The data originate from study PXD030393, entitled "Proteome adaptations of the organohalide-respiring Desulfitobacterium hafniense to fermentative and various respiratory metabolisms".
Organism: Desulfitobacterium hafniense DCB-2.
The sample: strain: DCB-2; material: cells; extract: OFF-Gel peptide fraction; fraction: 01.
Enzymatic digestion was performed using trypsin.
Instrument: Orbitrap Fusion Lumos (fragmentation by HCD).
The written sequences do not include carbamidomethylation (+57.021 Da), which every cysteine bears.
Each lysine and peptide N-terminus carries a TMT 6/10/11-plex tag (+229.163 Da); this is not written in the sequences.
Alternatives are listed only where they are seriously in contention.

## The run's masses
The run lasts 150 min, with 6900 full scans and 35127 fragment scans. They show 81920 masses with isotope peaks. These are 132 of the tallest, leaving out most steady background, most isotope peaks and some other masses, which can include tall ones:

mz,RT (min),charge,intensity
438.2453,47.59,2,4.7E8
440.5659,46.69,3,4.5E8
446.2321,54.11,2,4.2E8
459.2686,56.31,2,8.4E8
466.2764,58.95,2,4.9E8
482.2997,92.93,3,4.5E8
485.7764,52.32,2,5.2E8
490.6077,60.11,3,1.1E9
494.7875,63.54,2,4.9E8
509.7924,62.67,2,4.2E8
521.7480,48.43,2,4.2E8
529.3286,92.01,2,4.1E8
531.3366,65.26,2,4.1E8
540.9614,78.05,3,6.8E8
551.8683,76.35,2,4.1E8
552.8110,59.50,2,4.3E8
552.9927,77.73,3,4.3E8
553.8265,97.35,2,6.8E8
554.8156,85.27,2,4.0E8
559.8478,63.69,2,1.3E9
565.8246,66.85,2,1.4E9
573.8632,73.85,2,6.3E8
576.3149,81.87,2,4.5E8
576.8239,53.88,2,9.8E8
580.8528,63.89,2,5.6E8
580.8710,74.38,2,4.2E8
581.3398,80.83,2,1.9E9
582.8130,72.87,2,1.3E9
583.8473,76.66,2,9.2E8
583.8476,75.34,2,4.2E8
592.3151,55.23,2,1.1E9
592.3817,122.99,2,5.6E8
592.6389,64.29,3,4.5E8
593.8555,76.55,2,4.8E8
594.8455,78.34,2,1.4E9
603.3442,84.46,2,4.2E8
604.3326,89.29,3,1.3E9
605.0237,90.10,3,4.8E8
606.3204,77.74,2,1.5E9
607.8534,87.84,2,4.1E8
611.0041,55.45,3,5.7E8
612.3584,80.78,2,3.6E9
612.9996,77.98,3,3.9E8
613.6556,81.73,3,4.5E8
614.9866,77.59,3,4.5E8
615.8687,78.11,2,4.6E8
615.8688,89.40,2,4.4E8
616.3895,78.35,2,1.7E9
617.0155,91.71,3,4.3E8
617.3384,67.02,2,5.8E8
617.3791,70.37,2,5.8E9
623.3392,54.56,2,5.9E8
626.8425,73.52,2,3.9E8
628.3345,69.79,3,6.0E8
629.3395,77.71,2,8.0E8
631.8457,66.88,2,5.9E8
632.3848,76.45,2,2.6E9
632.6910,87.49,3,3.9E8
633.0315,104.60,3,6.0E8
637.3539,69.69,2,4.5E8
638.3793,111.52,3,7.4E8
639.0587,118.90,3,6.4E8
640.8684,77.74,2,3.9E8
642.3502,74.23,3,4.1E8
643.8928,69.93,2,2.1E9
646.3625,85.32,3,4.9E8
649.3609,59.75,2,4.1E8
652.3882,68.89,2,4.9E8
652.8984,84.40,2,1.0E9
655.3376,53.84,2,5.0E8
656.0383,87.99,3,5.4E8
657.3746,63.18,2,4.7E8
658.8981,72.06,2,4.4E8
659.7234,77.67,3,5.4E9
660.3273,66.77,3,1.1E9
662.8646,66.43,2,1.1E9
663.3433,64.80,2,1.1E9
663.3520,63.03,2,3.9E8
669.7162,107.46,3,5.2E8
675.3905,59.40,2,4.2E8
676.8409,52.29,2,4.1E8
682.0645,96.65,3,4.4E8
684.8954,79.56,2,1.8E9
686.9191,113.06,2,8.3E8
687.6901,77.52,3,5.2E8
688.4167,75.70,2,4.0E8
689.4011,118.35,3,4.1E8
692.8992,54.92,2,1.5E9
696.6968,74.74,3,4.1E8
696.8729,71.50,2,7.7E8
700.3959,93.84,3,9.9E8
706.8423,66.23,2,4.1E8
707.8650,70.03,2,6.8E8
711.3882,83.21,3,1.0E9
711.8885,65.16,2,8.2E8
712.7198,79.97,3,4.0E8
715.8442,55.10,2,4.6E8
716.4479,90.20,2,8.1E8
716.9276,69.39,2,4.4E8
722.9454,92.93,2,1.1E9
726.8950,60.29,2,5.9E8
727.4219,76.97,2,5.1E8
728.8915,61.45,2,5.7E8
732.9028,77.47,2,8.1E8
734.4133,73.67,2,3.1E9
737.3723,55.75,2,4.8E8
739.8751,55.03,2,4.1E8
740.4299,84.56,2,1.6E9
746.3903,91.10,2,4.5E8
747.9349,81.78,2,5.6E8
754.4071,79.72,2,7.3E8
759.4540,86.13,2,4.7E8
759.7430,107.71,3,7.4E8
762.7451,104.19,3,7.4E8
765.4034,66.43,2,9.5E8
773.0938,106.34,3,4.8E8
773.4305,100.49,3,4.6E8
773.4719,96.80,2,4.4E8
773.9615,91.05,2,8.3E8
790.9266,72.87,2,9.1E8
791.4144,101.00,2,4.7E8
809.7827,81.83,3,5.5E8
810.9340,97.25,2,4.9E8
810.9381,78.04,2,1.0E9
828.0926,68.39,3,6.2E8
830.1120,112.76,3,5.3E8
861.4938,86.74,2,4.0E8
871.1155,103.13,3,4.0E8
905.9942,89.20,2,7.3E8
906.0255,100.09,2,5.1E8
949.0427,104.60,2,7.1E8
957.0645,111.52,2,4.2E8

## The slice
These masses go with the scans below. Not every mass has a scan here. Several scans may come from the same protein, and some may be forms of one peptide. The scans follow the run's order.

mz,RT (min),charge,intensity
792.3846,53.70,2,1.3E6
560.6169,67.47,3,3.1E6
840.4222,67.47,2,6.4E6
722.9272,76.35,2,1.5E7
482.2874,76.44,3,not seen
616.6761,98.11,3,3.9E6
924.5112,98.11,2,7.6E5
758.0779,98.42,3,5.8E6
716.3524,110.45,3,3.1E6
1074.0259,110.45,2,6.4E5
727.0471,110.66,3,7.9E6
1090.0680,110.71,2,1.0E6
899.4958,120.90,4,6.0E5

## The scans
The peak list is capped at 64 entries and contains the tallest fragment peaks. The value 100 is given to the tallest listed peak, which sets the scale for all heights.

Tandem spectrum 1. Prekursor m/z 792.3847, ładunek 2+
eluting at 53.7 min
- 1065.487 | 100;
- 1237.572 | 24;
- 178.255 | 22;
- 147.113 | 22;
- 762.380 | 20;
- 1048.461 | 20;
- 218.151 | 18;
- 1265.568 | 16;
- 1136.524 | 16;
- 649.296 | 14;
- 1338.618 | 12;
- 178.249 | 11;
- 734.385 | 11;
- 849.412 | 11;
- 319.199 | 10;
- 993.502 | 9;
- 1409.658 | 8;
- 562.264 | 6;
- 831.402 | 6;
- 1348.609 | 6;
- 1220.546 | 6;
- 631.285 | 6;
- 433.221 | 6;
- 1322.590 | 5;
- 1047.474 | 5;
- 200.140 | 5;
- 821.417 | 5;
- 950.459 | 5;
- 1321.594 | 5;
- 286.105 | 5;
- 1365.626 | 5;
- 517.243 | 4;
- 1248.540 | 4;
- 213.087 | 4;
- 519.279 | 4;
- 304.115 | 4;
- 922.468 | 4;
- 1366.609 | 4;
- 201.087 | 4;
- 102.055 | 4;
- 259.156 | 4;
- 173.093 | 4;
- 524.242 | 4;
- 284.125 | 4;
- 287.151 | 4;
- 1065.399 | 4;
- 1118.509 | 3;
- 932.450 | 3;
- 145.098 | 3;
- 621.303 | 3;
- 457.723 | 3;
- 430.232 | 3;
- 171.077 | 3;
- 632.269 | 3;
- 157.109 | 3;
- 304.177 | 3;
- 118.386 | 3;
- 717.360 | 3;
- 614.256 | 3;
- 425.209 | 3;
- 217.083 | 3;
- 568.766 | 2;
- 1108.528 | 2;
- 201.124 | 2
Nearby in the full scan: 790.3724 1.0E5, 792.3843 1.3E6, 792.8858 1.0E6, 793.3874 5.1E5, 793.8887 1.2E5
Matches: no confident match

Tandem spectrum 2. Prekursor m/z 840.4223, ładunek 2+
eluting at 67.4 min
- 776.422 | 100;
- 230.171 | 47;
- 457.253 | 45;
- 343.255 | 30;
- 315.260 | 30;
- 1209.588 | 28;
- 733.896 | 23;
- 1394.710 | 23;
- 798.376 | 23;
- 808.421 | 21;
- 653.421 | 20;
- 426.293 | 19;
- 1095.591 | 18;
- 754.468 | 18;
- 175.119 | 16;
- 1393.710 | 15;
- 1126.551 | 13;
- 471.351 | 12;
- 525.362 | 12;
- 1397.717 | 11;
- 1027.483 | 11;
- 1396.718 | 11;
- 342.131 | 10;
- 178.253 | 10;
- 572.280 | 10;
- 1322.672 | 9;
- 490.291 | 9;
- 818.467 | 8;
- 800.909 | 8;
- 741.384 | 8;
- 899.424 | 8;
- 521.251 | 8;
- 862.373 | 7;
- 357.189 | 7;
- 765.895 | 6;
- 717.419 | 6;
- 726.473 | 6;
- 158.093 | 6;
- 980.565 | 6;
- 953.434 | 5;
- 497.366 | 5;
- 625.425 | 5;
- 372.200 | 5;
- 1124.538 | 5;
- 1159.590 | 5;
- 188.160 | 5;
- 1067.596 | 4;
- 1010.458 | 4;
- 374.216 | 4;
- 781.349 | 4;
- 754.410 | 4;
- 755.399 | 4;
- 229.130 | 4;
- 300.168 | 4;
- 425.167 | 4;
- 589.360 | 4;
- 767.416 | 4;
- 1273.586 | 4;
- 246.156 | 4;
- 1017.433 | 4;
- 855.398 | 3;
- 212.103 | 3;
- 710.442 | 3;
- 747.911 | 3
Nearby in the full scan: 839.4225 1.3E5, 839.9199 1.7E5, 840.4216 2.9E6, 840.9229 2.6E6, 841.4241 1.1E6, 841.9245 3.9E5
Matches:
1. LM(ox)VQTPEDM(ox)QAR, probability 99%
Source protein: FAD-dependent pyridine nucleotide-disulphide oxidoreductase (Dhaf_1505, B8FP32)
What each peak is: 158.093 y1-NH3, 175.119 y1, 229.130 y2-NH3, 230.171 intact tag, 246.156 y2, 315.260 a1, 343.255 b1, 357.189 y3-NH3, 374.216 y3, 426.293 b2-CH4SO, 457.253 y4-CH4SO, 490.291 b2, 521.251 y4, 525.362 b3-CH4SO, 572.280 y5-CH4SO, 589.360 b3, 653.421 b4-CH4SO, 717.419 b4, 754.468 b5-CH4SO, 798.376 y7-CH4SO, 808.421 precursor-CH4SO(2+), 818.467 b5, 862.373 y7, 899.424 y8-CH4SO, 980.565 b7-CH4SO, 1027.483 y9-CH4SO, 1095.591 b8-CH4SO, 1126.551 y10-CH4SO, 1159.590 b8, 1273.586 y11-CH4SO

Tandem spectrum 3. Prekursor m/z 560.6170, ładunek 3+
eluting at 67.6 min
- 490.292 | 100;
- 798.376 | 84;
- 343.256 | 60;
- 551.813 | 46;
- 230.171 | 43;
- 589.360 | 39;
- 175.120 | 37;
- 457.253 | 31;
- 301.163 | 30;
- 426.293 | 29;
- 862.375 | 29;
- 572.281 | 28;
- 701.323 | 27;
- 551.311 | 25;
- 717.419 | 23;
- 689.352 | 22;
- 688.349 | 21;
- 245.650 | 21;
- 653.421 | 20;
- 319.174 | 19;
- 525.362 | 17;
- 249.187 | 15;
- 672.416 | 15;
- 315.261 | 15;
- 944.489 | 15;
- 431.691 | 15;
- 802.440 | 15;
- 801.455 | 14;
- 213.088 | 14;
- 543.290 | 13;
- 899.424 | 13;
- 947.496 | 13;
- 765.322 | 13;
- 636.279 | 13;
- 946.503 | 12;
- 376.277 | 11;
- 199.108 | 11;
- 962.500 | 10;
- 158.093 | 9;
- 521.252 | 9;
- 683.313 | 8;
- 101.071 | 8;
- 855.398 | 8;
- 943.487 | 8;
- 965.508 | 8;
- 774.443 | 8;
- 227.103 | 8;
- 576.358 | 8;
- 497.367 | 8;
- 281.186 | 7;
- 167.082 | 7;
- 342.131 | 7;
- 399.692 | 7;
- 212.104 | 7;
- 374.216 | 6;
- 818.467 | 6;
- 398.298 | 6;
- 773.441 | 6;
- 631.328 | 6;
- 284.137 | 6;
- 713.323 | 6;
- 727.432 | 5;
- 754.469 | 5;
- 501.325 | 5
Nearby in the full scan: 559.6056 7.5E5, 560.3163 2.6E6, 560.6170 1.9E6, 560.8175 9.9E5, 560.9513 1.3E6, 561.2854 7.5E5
Same neutral mass as scan 2, at another charge and at about the same time. Shared peaks include that scan's b2, b3, b4, b5, y1, y3, y4 and y7.
Matches:
1. LM(ox)VQTPEDM(ox)QAR, probability 99%
Source protein: FAD-dependent pyridine nucleotide-disulphide oxidoreductase (Dhaf_1505, B8FP32)
What each peak is: 101.071 Imm-Q, 158.093 y1-NH3, 175.120 y1, 230.171 intact tag, 315.261 a1, 342.131 PED internal, 343.256 b1, 374.216 y3, 399.692 y7-CH4SO(2+), 426.293 b2-CH4SO, 431.691 y7(2+), 457.253 y4-CH4SO, 490.292 b2, 521.252 y4, 525.362 b3-CH4SO, 572.281 y5-CH4SO, 589.360 b3, 636.279 y5, 653.421 b4-CH4SO, 701.323 y6-CH4SO, 717.419 b4, 754.469 b5-CH4SO, 765.322 y6, 798.376 y7-CH4SO, 818.467 b5, 862.375 y7, 899.424 y8-CH4SO

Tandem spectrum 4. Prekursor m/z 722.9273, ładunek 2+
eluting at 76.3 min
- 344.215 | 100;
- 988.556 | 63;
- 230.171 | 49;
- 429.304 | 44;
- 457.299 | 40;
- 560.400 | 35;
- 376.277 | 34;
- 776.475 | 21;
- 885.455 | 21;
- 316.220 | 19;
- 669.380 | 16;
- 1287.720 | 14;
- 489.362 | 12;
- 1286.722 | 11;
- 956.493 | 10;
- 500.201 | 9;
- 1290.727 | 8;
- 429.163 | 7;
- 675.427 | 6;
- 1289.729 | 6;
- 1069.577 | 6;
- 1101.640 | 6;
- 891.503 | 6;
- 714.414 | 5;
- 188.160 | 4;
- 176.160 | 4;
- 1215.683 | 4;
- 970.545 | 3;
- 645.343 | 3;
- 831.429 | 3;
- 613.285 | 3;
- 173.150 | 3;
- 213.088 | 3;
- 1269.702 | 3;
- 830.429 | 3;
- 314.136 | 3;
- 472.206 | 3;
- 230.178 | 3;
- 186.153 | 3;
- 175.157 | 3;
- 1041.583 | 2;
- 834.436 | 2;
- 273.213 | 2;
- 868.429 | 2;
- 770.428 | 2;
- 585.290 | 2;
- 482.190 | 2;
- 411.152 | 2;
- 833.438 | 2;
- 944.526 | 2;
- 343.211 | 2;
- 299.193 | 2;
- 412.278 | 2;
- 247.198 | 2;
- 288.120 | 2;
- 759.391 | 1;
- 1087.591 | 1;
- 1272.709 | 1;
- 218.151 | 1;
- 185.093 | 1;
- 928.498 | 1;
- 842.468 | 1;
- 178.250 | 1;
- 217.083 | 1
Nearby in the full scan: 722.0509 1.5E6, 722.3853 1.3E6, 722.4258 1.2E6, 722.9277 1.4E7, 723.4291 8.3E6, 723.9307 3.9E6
Matches:
1. NIPDTDAIK, probability 99%
Source protein: FAD-dependent pyridine nucleotide-disulphide oxidoreductase (Dhaf_1505, B8FP32)
What each peak is: 185.093 PD-CO internal, 213.088 PD internal, 217.083 DT internal, 230.171 intact tag, 288.120 TDA internal, 314.136 PDT internal, 316.220 a1, 344.215 b1, 376.277 y1, 429.163 PDTD internal, 429.304 a2, 457.299 b2, 489.362 y2, 500.201 PDTDA internal, 560.400 y3, 613.285 PDTDAI internal, 669.380 b4, 675.427 y4, 714.414 precursor-NH3(2+), 770.428 b5, 776.475 y5, 868.429 b6-NH3, 885.455 b6, 891.503 y6, 928.498 a7, 956.493 b7, 970.545 y7-H2O, 988.556 y7, 1041.583 a8, 1069.577 b8, 1101.640 y8

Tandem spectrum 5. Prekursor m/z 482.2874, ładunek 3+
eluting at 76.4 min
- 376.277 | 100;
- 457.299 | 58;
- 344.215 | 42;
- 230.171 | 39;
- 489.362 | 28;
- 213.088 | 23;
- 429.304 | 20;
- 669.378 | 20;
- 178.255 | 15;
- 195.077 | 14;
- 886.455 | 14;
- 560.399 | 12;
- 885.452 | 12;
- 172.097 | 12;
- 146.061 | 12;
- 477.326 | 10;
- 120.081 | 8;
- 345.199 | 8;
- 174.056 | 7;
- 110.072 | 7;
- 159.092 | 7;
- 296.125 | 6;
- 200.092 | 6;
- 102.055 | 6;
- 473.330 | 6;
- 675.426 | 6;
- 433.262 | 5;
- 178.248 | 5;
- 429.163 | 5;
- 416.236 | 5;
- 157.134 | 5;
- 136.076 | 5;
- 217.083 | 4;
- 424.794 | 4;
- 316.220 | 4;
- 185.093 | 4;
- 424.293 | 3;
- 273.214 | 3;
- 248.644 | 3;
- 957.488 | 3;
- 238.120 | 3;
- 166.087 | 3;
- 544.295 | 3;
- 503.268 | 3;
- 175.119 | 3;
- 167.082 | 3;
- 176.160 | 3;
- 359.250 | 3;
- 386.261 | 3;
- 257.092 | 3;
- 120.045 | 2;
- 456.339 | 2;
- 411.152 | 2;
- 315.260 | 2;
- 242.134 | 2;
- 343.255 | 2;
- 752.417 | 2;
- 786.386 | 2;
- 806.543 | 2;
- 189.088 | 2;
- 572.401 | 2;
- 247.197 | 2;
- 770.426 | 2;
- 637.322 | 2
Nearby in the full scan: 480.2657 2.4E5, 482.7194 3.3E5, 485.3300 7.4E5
The same neutral mass as scan 4, in a different charge state and at about the same time. Shared peaks include scan 4's b2, b4, b5, b6, y1, y2, y3 and y4.
Matches:
1. NIPDTDAIK, probability 99%
Source protein: FAD-dependent pyridine nucleotide-disulphide oxidoreductase (Dhaf_1505, B8FP32)
What each peak is: 185.093 PD-CO internal, 189.088 DT-CO internal, 213.088 PD internal, 217.083 DT internal, 230.171 intact tag, 316.220 a1, 344.215 b1, 359.250 y1-NH3, 376.277 y1, 429.163 PDTD internal, 429.304 a2, 457.299 b2, 489.362 y2, 560.399 y3, 669.378 b4, 675.426 y4, 752.417 b5-H2O, 770.426 b5, 885.452 b6, 886.455 b6 M+1

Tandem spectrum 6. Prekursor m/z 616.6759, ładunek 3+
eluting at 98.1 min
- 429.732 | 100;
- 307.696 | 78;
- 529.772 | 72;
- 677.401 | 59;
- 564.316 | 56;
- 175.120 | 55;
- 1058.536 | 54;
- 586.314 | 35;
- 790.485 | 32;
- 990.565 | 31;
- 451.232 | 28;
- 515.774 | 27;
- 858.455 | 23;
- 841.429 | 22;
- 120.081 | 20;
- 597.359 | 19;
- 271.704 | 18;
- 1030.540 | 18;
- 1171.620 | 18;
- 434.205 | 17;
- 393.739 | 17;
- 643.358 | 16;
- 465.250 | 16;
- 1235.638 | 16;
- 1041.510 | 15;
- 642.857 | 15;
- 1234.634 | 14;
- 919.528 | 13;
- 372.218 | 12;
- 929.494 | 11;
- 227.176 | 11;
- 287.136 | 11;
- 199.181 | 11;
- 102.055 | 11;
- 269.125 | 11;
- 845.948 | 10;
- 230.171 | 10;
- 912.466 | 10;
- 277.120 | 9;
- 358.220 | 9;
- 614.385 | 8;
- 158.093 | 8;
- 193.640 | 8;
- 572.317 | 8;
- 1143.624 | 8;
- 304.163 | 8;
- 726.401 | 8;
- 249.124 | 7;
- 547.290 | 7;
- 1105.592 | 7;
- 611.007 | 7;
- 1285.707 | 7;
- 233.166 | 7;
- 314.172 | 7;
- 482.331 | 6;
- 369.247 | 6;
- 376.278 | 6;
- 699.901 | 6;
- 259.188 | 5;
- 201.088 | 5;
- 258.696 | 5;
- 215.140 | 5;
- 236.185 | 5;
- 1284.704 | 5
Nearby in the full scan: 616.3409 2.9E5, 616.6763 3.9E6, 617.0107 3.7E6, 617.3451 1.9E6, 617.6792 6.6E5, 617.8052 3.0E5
Matches:
1. RLDEDAEIILFER, probability 99%
Source protein: FAD-dependent pyridine nucleotide-disulphide oxidoreductase (Dhaf_1505, B8FP32)
What each peak is: 102.055 Imm-E, 120.081 Imm-F, 158.093 y1-NH3, 175.120 y1, 193.640 b1(2+), 199.181 II-CO internal, 201.088 AE internal, 227.176 II internal, 230.171 intact tag, 249.124 FE-CO internal, 277.120 FE internal, 287.136 y2-NH3, 304.163 y2, 307.696 b3(2+), 314.172 AEI internal, 372.218 b4(2+), 429.732 b5(2+), 434.205 y3-NH3, 451.232 y3, 465.250 b6(2+), 482.331 b2-NH3, 529.772 b7(2+), 547.290 y4-NH3, 564.316 y4, 586.314 b8(2+), 597.359 b3-NH3, 614.385 b3, 642.857 b9(2+), 643.358 b9(2+) M+1, 677.401 y5, 726.401 b4-NH3, 790.485 y6, 841.429 b5-NH3, 858.455 b5, 912.466 b6-NH3, 919.528 y7, 929.494 b6, 990.565 y8, 1030.540 a7, 1041.510 b7-NH3, 1058.536 b7, 1105.592 y9, 1143.624 a8, 1171.620 b8, 1234.634 y10, 1235.638 y10 M+1, 1284.704 b9, 1285.707 b9 M+1

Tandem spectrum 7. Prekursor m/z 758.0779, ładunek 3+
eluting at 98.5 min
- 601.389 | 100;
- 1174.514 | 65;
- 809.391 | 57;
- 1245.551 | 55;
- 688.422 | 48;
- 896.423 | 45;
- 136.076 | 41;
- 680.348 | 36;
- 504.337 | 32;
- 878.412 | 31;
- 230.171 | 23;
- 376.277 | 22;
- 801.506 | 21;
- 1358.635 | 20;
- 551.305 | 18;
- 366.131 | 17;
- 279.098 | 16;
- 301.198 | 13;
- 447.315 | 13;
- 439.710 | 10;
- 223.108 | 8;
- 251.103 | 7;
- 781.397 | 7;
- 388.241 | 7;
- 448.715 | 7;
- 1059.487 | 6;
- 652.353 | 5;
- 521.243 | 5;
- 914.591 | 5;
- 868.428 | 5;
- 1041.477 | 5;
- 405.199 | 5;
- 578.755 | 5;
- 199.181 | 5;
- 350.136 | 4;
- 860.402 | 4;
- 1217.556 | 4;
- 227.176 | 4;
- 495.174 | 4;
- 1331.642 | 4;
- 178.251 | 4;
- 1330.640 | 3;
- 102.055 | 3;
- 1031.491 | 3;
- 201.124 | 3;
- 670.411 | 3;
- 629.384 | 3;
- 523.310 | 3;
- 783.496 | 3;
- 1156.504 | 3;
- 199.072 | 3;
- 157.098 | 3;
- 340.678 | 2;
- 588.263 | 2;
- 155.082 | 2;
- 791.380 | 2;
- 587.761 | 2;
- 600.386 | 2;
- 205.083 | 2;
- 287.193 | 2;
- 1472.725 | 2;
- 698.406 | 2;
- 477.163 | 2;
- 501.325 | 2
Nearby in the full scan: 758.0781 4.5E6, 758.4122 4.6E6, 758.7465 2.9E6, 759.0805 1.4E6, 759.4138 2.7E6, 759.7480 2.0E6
Matches:
1. GTYEESYDALILSPGAK, probability 99%
Source protein: FAD-dependent pyridine nucleotide-disulphide oxidoreductase (Dhaf_1505, B8FP32)
What each peak is: 102.055 Imm-E, 136.076 Imm-Y, 155.082 PG internal, 199.181 LI-CO internal, 201.124 LS internal, 223.108 SY-CO internal, 227.176 LI internal, 230.171 intact tag, 251.103 SY internal, 279.098 YD internal, 287.193 b1, 301.198 y4(2+), 350.136 YDA internal, 366.131 SYD internal, 376.277 y1, 388.241 b2, 447.315 y2, 495.174 ESYD internal, 504.337 y3, 523.310 a3, 551.305 b3, 601.389 y4, 652.353 a4, 670.411 y5-H2O, 680.348 b4, 688.422 y5, 781.397 a5, 783.496 y6-H2O, 791.380 b5-H2O, 801.506 y6, 809.391 b5, 868.428 a6, 878.412 b6-H2O, 896.423 b6, 914.591 y7, 1031.491 a7, 1041.477 b7-H2O, 1059.487 b7, 1156.504 b8-H2O, 1174.514 b8, 1217.556 a9, 1245.551 b9, 1330.640 a10, 1331.642 a10 M+1, 1358.635 b10

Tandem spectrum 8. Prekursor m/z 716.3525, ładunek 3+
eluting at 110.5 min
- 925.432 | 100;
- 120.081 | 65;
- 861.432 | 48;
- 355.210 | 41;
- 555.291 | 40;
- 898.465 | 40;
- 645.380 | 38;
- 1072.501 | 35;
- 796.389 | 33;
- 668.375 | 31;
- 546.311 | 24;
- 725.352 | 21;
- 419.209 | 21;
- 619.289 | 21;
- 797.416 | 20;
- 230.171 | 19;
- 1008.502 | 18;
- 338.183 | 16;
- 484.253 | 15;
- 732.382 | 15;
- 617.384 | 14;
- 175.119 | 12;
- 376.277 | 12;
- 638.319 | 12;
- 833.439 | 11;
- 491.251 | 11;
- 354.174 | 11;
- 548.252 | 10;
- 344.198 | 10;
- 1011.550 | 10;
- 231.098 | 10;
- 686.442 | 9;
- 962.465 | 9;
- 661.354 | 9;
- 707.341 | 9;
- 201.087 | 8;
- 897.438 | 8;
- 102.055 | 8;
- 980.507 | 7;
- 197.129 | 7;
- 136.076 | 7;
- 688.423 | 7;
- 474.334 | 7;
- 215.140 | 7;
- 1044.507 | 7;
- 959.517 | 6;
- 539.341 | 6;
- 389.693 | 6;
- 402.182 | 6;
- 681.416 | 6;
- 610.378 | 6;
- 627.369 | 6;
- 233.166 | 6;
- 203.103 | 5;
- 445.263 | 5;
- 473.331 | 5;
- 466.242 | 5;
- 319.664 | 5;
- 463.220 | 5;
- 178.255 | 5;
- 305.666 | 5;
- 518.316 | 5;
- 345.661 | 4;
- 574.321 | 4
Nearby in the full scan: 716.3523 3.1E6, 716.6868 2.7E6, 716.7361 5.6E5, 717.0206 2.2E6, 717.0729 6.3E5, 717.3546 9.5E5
Matches:
1. M(ox)NFSAEFLTELAEPM(ox)R, probability 99%
Source protein: Glucose-6-phosphate isomerase (pgi, B8G1G1)
What each peak is: 102.055 Imm-E, 120.081 Imm-F, 175.119 y1, 230.171 intact tag, 355.210 y3-CH4SO, 402.182 y3-NH3, 419.209 y3, 484.253 y4-CH4SO, 491.251 b2, 548.252 y4, 555.291 y5-CH4SO, 574.321 b3-CH4SO, 619.289 y5, 638.319 b3, 661.354 b4-CH4SO, 668.375 y6-CH4SO, 707.341 b4-H2O, 725.352 b4, 796.389 b5, 797.416 y7-CH4SO, 861.432 b6-CH4SO, 897.438 a6, 898.465 y8-CH4SO, 925.432 b6, 962.465 y8, 1008.502 b7-CH4SO, 1011.550 y9-CH4SO, 1044.507 a7, 1072.501 b7

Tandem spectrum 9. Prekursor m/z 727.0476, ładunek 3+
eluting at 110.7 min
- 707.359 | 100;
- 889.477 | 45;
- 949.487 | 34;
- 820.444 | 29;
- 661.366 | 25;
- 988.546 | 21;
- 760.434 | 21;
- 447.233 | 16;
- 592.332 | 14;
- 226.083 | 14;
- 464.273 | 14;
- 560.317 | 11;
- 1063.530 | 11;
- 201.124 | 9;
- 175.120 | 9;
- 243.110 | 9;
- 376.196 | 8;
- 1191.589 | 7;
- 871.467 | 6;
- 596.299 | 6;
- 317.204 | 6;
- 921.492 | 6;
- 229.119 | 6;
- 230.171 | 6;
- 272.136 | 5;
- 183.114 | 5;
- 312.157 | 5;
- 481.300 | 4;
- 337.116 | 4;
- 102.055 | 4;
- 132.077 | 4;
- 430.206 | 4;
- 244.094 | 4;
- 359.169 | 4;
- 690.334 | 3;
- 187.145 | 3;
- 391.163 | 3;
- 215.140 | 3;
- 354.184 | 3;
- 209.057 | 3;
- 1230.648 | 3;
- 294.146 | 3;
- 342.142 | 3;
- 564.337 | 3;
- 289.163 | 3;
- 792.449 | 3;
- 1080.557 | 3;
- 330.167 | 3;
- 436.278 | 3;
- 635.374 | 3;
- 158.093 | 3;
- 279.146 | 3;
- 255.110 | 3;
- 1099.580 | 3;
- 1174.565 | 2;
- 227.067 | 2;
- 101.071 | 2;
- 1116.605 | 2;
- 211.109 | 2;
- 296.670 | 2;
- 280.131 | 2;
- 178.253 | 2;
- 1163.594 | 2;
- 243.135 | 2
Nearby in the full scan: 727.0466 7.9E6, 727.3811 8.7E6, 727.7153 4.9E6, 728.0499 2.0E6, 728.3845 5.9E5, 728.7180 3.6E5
Matches:
1. SFQDLENQVEVTLASNR, probability 99%
Source protein: FAD-dependent pyridine nucleotide-disulphide oxidoreductase (Dhaf_1505, B8FP32)
What each peak is: 101.071 Imm-Q, 102.055 Imm-E, 158.093 y1-NH3, 175.120 y1, 183.114 VT-H2O internal, 187.145 TL-CO internal, 201.124 VT internal, 215.140 TL internal, 229.119 DL internal, 230.171 intact tag, 243.110 NQ internal, 243.135 LE internal, 244.094 QD internal, 272.136 y2-NH3, 289.163 y2, 312.157 EVT-H2O internal, 317.204 b1, 330.167 EVT internal, 359.169 y3-NH3, 376.196 y3, 391.163 FQD internal, 430.206 y4-NH3, 436.278 a2, 447.233 y4, 464.273 b2, 560.317 y5, 564.337 a3, 592.332 b3, 661.366 y6, 690.334 b4-NH3, 707.359 b4, 760.434 y7, 792.449 a5, 820.444 b5, 871.467 y8-H2O, 889.477 y8, 921.492 a6, 949.487 b6, 988.546 y9, 1063.530 b7, 1099.580 y10-NH3, 1116.605 y10, 1163.594 a8, 1174.565 b8-NH3, 1191.589 b8, 1230.648 y11

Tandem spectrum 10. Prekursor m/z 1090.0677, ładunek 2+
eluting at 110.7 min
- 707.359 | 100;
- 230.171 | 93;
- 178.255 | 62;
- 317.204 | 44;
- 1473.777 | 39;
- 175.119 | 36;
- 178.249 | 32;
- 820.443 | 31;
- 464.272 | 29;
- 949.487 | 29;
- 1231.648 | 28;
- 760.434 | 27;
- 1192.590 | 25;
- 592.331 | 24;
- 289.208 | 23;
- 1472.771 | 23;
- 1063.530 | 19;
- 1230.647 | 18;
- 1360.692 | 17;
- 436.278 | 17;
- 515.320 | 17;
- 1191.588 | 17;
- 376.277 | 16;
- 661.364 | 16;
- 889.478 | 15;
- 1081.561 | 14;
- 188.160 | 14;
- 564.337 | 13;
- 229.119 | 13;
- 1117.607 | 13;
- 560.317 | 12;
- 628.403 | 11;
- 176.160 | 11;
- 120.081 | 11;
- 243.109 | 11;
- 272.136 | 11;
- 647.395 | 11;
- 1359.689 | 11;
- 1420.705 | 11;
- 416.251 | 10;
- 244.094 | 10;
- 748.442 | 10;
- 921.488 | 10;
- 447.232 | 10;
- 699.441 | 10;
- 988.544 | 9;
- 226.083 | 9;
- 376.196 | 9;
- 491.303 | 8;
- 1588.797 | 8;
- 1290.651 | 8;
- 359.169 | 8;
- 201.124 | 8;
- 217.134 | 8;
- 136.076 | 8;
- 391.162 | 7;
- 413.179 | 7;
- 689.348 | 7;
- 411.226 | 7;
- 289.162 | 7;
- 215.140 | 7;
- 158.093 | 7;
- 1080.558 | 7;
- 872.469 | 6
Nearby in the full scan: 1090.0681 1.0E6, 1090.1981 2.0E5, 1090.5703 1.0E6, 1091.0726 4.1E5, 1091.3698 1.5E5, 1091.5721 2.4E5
Same neutral mass as scan 9, at another charge and at about the same time. Recurring here: scan 9's y3, y4, y5, y6, y7, y8, y9 and y11.
Matches:
1. SFQDLENQVEVTLASNR, probability 99%
Source protein: FAD-dependent pyridine nucleotide-disulphide oxidoreductase (Dhaf_1505, B8FP32)
What each peak is: 120.081 Imm-F, 158.093 y1-NH3, 175.119 y1, 201.124 VT internal, 215.140 TL internal, 229.119 DL internal, 230.171 intact tag, 243.109 NQ internal, 244.094 QD internal, 272.136 y2-NH3, 289.162 y2, 289.208 a1, 317.204 b1, 359.169 y3-NH3, 376.196 y3, 391.162 FQD internal, 436.278 a2, 447.232 y4, 464.272 b2, 560.317 y5, 564.337 a3, 592.331 b3, 661.364 y6, 689.348 b4-H2O, 707.359 b4, 760.434 y7, 820.443 b5, 889.478 y8, 921.488 a6, 949.487 b6, 988.544 y9, 1063.530 b7, 1081.561 precursor-NH3(2+), 1191.588 b8, 1230.647 y11, 1290.651 b9, 1359.689 y12, 1360.692 y12 M+1, 1472.771 y13, 1473.777 y13 M+1
Probable co-eluting peptide: WVIAM(ox)GSCASAGGPFADSYSM(ox)LTGVDK (3+), giving 376.277 y1, 491.303 y2, 515.320 b2, 628.403 b3, 647.395 y4, 699.441 b4, 748.442 y5

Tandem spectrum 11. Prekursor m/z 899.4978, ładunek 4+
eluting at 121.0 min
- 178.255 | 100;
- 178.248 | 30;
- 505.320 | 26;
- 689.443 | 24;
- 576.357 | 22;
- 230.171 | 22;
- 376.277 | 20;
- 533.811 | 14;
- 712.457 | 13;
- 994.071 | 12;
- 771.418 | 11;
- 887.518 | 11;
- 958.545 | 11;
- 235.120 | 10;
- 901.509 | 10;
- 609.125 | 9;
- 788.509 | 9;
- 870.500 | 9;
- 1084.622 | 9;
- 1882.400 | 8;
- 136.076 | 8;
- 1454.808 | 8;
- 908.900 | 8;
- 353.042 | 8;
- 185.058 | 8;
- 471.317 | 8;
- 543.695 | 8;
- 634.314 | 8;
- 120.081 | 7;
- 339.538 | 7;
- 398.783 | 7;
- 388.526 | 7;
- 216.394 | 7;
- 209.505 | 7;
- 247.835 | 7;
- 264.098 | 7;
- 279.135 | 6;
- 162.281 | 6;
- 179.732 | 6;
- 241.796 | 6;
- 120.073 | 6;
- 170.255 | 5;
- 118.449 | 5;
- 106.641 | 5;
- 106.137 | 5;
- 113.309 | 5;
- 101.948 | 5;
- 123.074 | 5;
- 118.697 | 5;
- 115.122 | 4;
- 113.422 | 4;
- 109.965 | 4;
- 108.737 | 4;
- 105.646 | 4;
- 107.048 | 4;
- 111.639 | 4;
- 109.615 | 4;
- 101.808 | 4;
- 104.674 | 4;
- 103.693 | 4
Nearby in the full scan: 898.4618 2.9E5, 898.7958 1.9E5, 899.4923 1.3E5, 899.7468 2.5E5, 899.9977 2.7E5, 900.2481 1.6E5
Matches:
1. EQGLNVTLVEAAPHILAPFDTDM(ox)VVLAEK, probability 90%
Source protein: FAD-dependent pyridine nucleotide-disulphide oxidoreductase (Dhaf_1505, B8FP32)
What each peak is: 120.081 Imm-F, 230.171 intact tag, 376.277 y1, 505.320 y2, 576.357 y3, 689.443 y4, 771.418 b5, 788.509 y5, 901.509 b15(2+), 1084.622 b8, 1454.808 b12

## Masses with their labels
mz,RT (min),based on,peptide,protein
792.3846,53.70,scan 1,unknown,-
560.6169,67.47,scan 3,LM(ox)VQTPEDM(ox)QAR,FAD-dependent pyridine nucleotide-disulphide oxidoreductase (B8FP32)
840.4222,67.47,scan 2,LM(ox)VQTPEDM(ox)QAR,FAD-dependent pyridine nucleotide-disulphide oxidoreductase (B8FP32)
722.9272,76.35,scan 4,NIPDTDAIK,FAD-dependent pyridine nucleotide-disulphide oxidoreductase (B8FP32)
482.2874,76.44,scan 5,NIPDTDAIK,FAD-dependent pyridine nucleotide-disulphide oxidoreductase (B8FP32)
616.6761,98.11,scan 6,RLDEDAEIILFER,FAD-dependent pyridine nucleotide-disulphide oxidoreductase (B8FP32)
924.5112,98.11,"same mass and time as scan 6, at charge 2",RLDEDAEIILFER,FAD-dependent pyridine nucleotide-disulphide oxidoreductase (B8FP32)
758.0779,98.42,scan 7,GTYEESYDALILSPGAK,FAD-dependent pyridine nucleotide-disulphide oxidoreductase (B8FP32)
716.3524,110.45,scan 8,M(ox)NFSAEFLTELAEPM(ox)R,pgi
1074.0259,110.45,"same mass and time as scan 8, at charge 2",M(ox)NFSAEFLTELAEPM(ox)R,pgi
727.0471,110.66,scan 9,SFQDLENQVEVTLASNR,FAD-dependent pyridine nucleotide-disulphide oxidoreductase (B8FP32)
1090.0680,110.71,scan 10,SFQDLENQVEVTLASNR,FAD-dependent pyridine nucleotide-disulphide oxidoreductase (B8FP32)
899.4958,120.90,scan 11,EQGLNVTLVEAAPHILAPFDTDM(ox)VVLAEK,FAD-dependent pyridine nucleotide-disulphide oxidoreductase (B8FP32)

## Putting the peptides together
- Scans 2, 3, 4, 5, 6, 7, 9, 10 and 11: 6 peptides of FAD-dependent pyridine nucleotide-disulphide oxidoreductase (Dhaf_1505, B8FP32). These scans cover residues 23-35, 60-71, 100-116, 135-143, 172-200 and 217-233 of its 581 residues.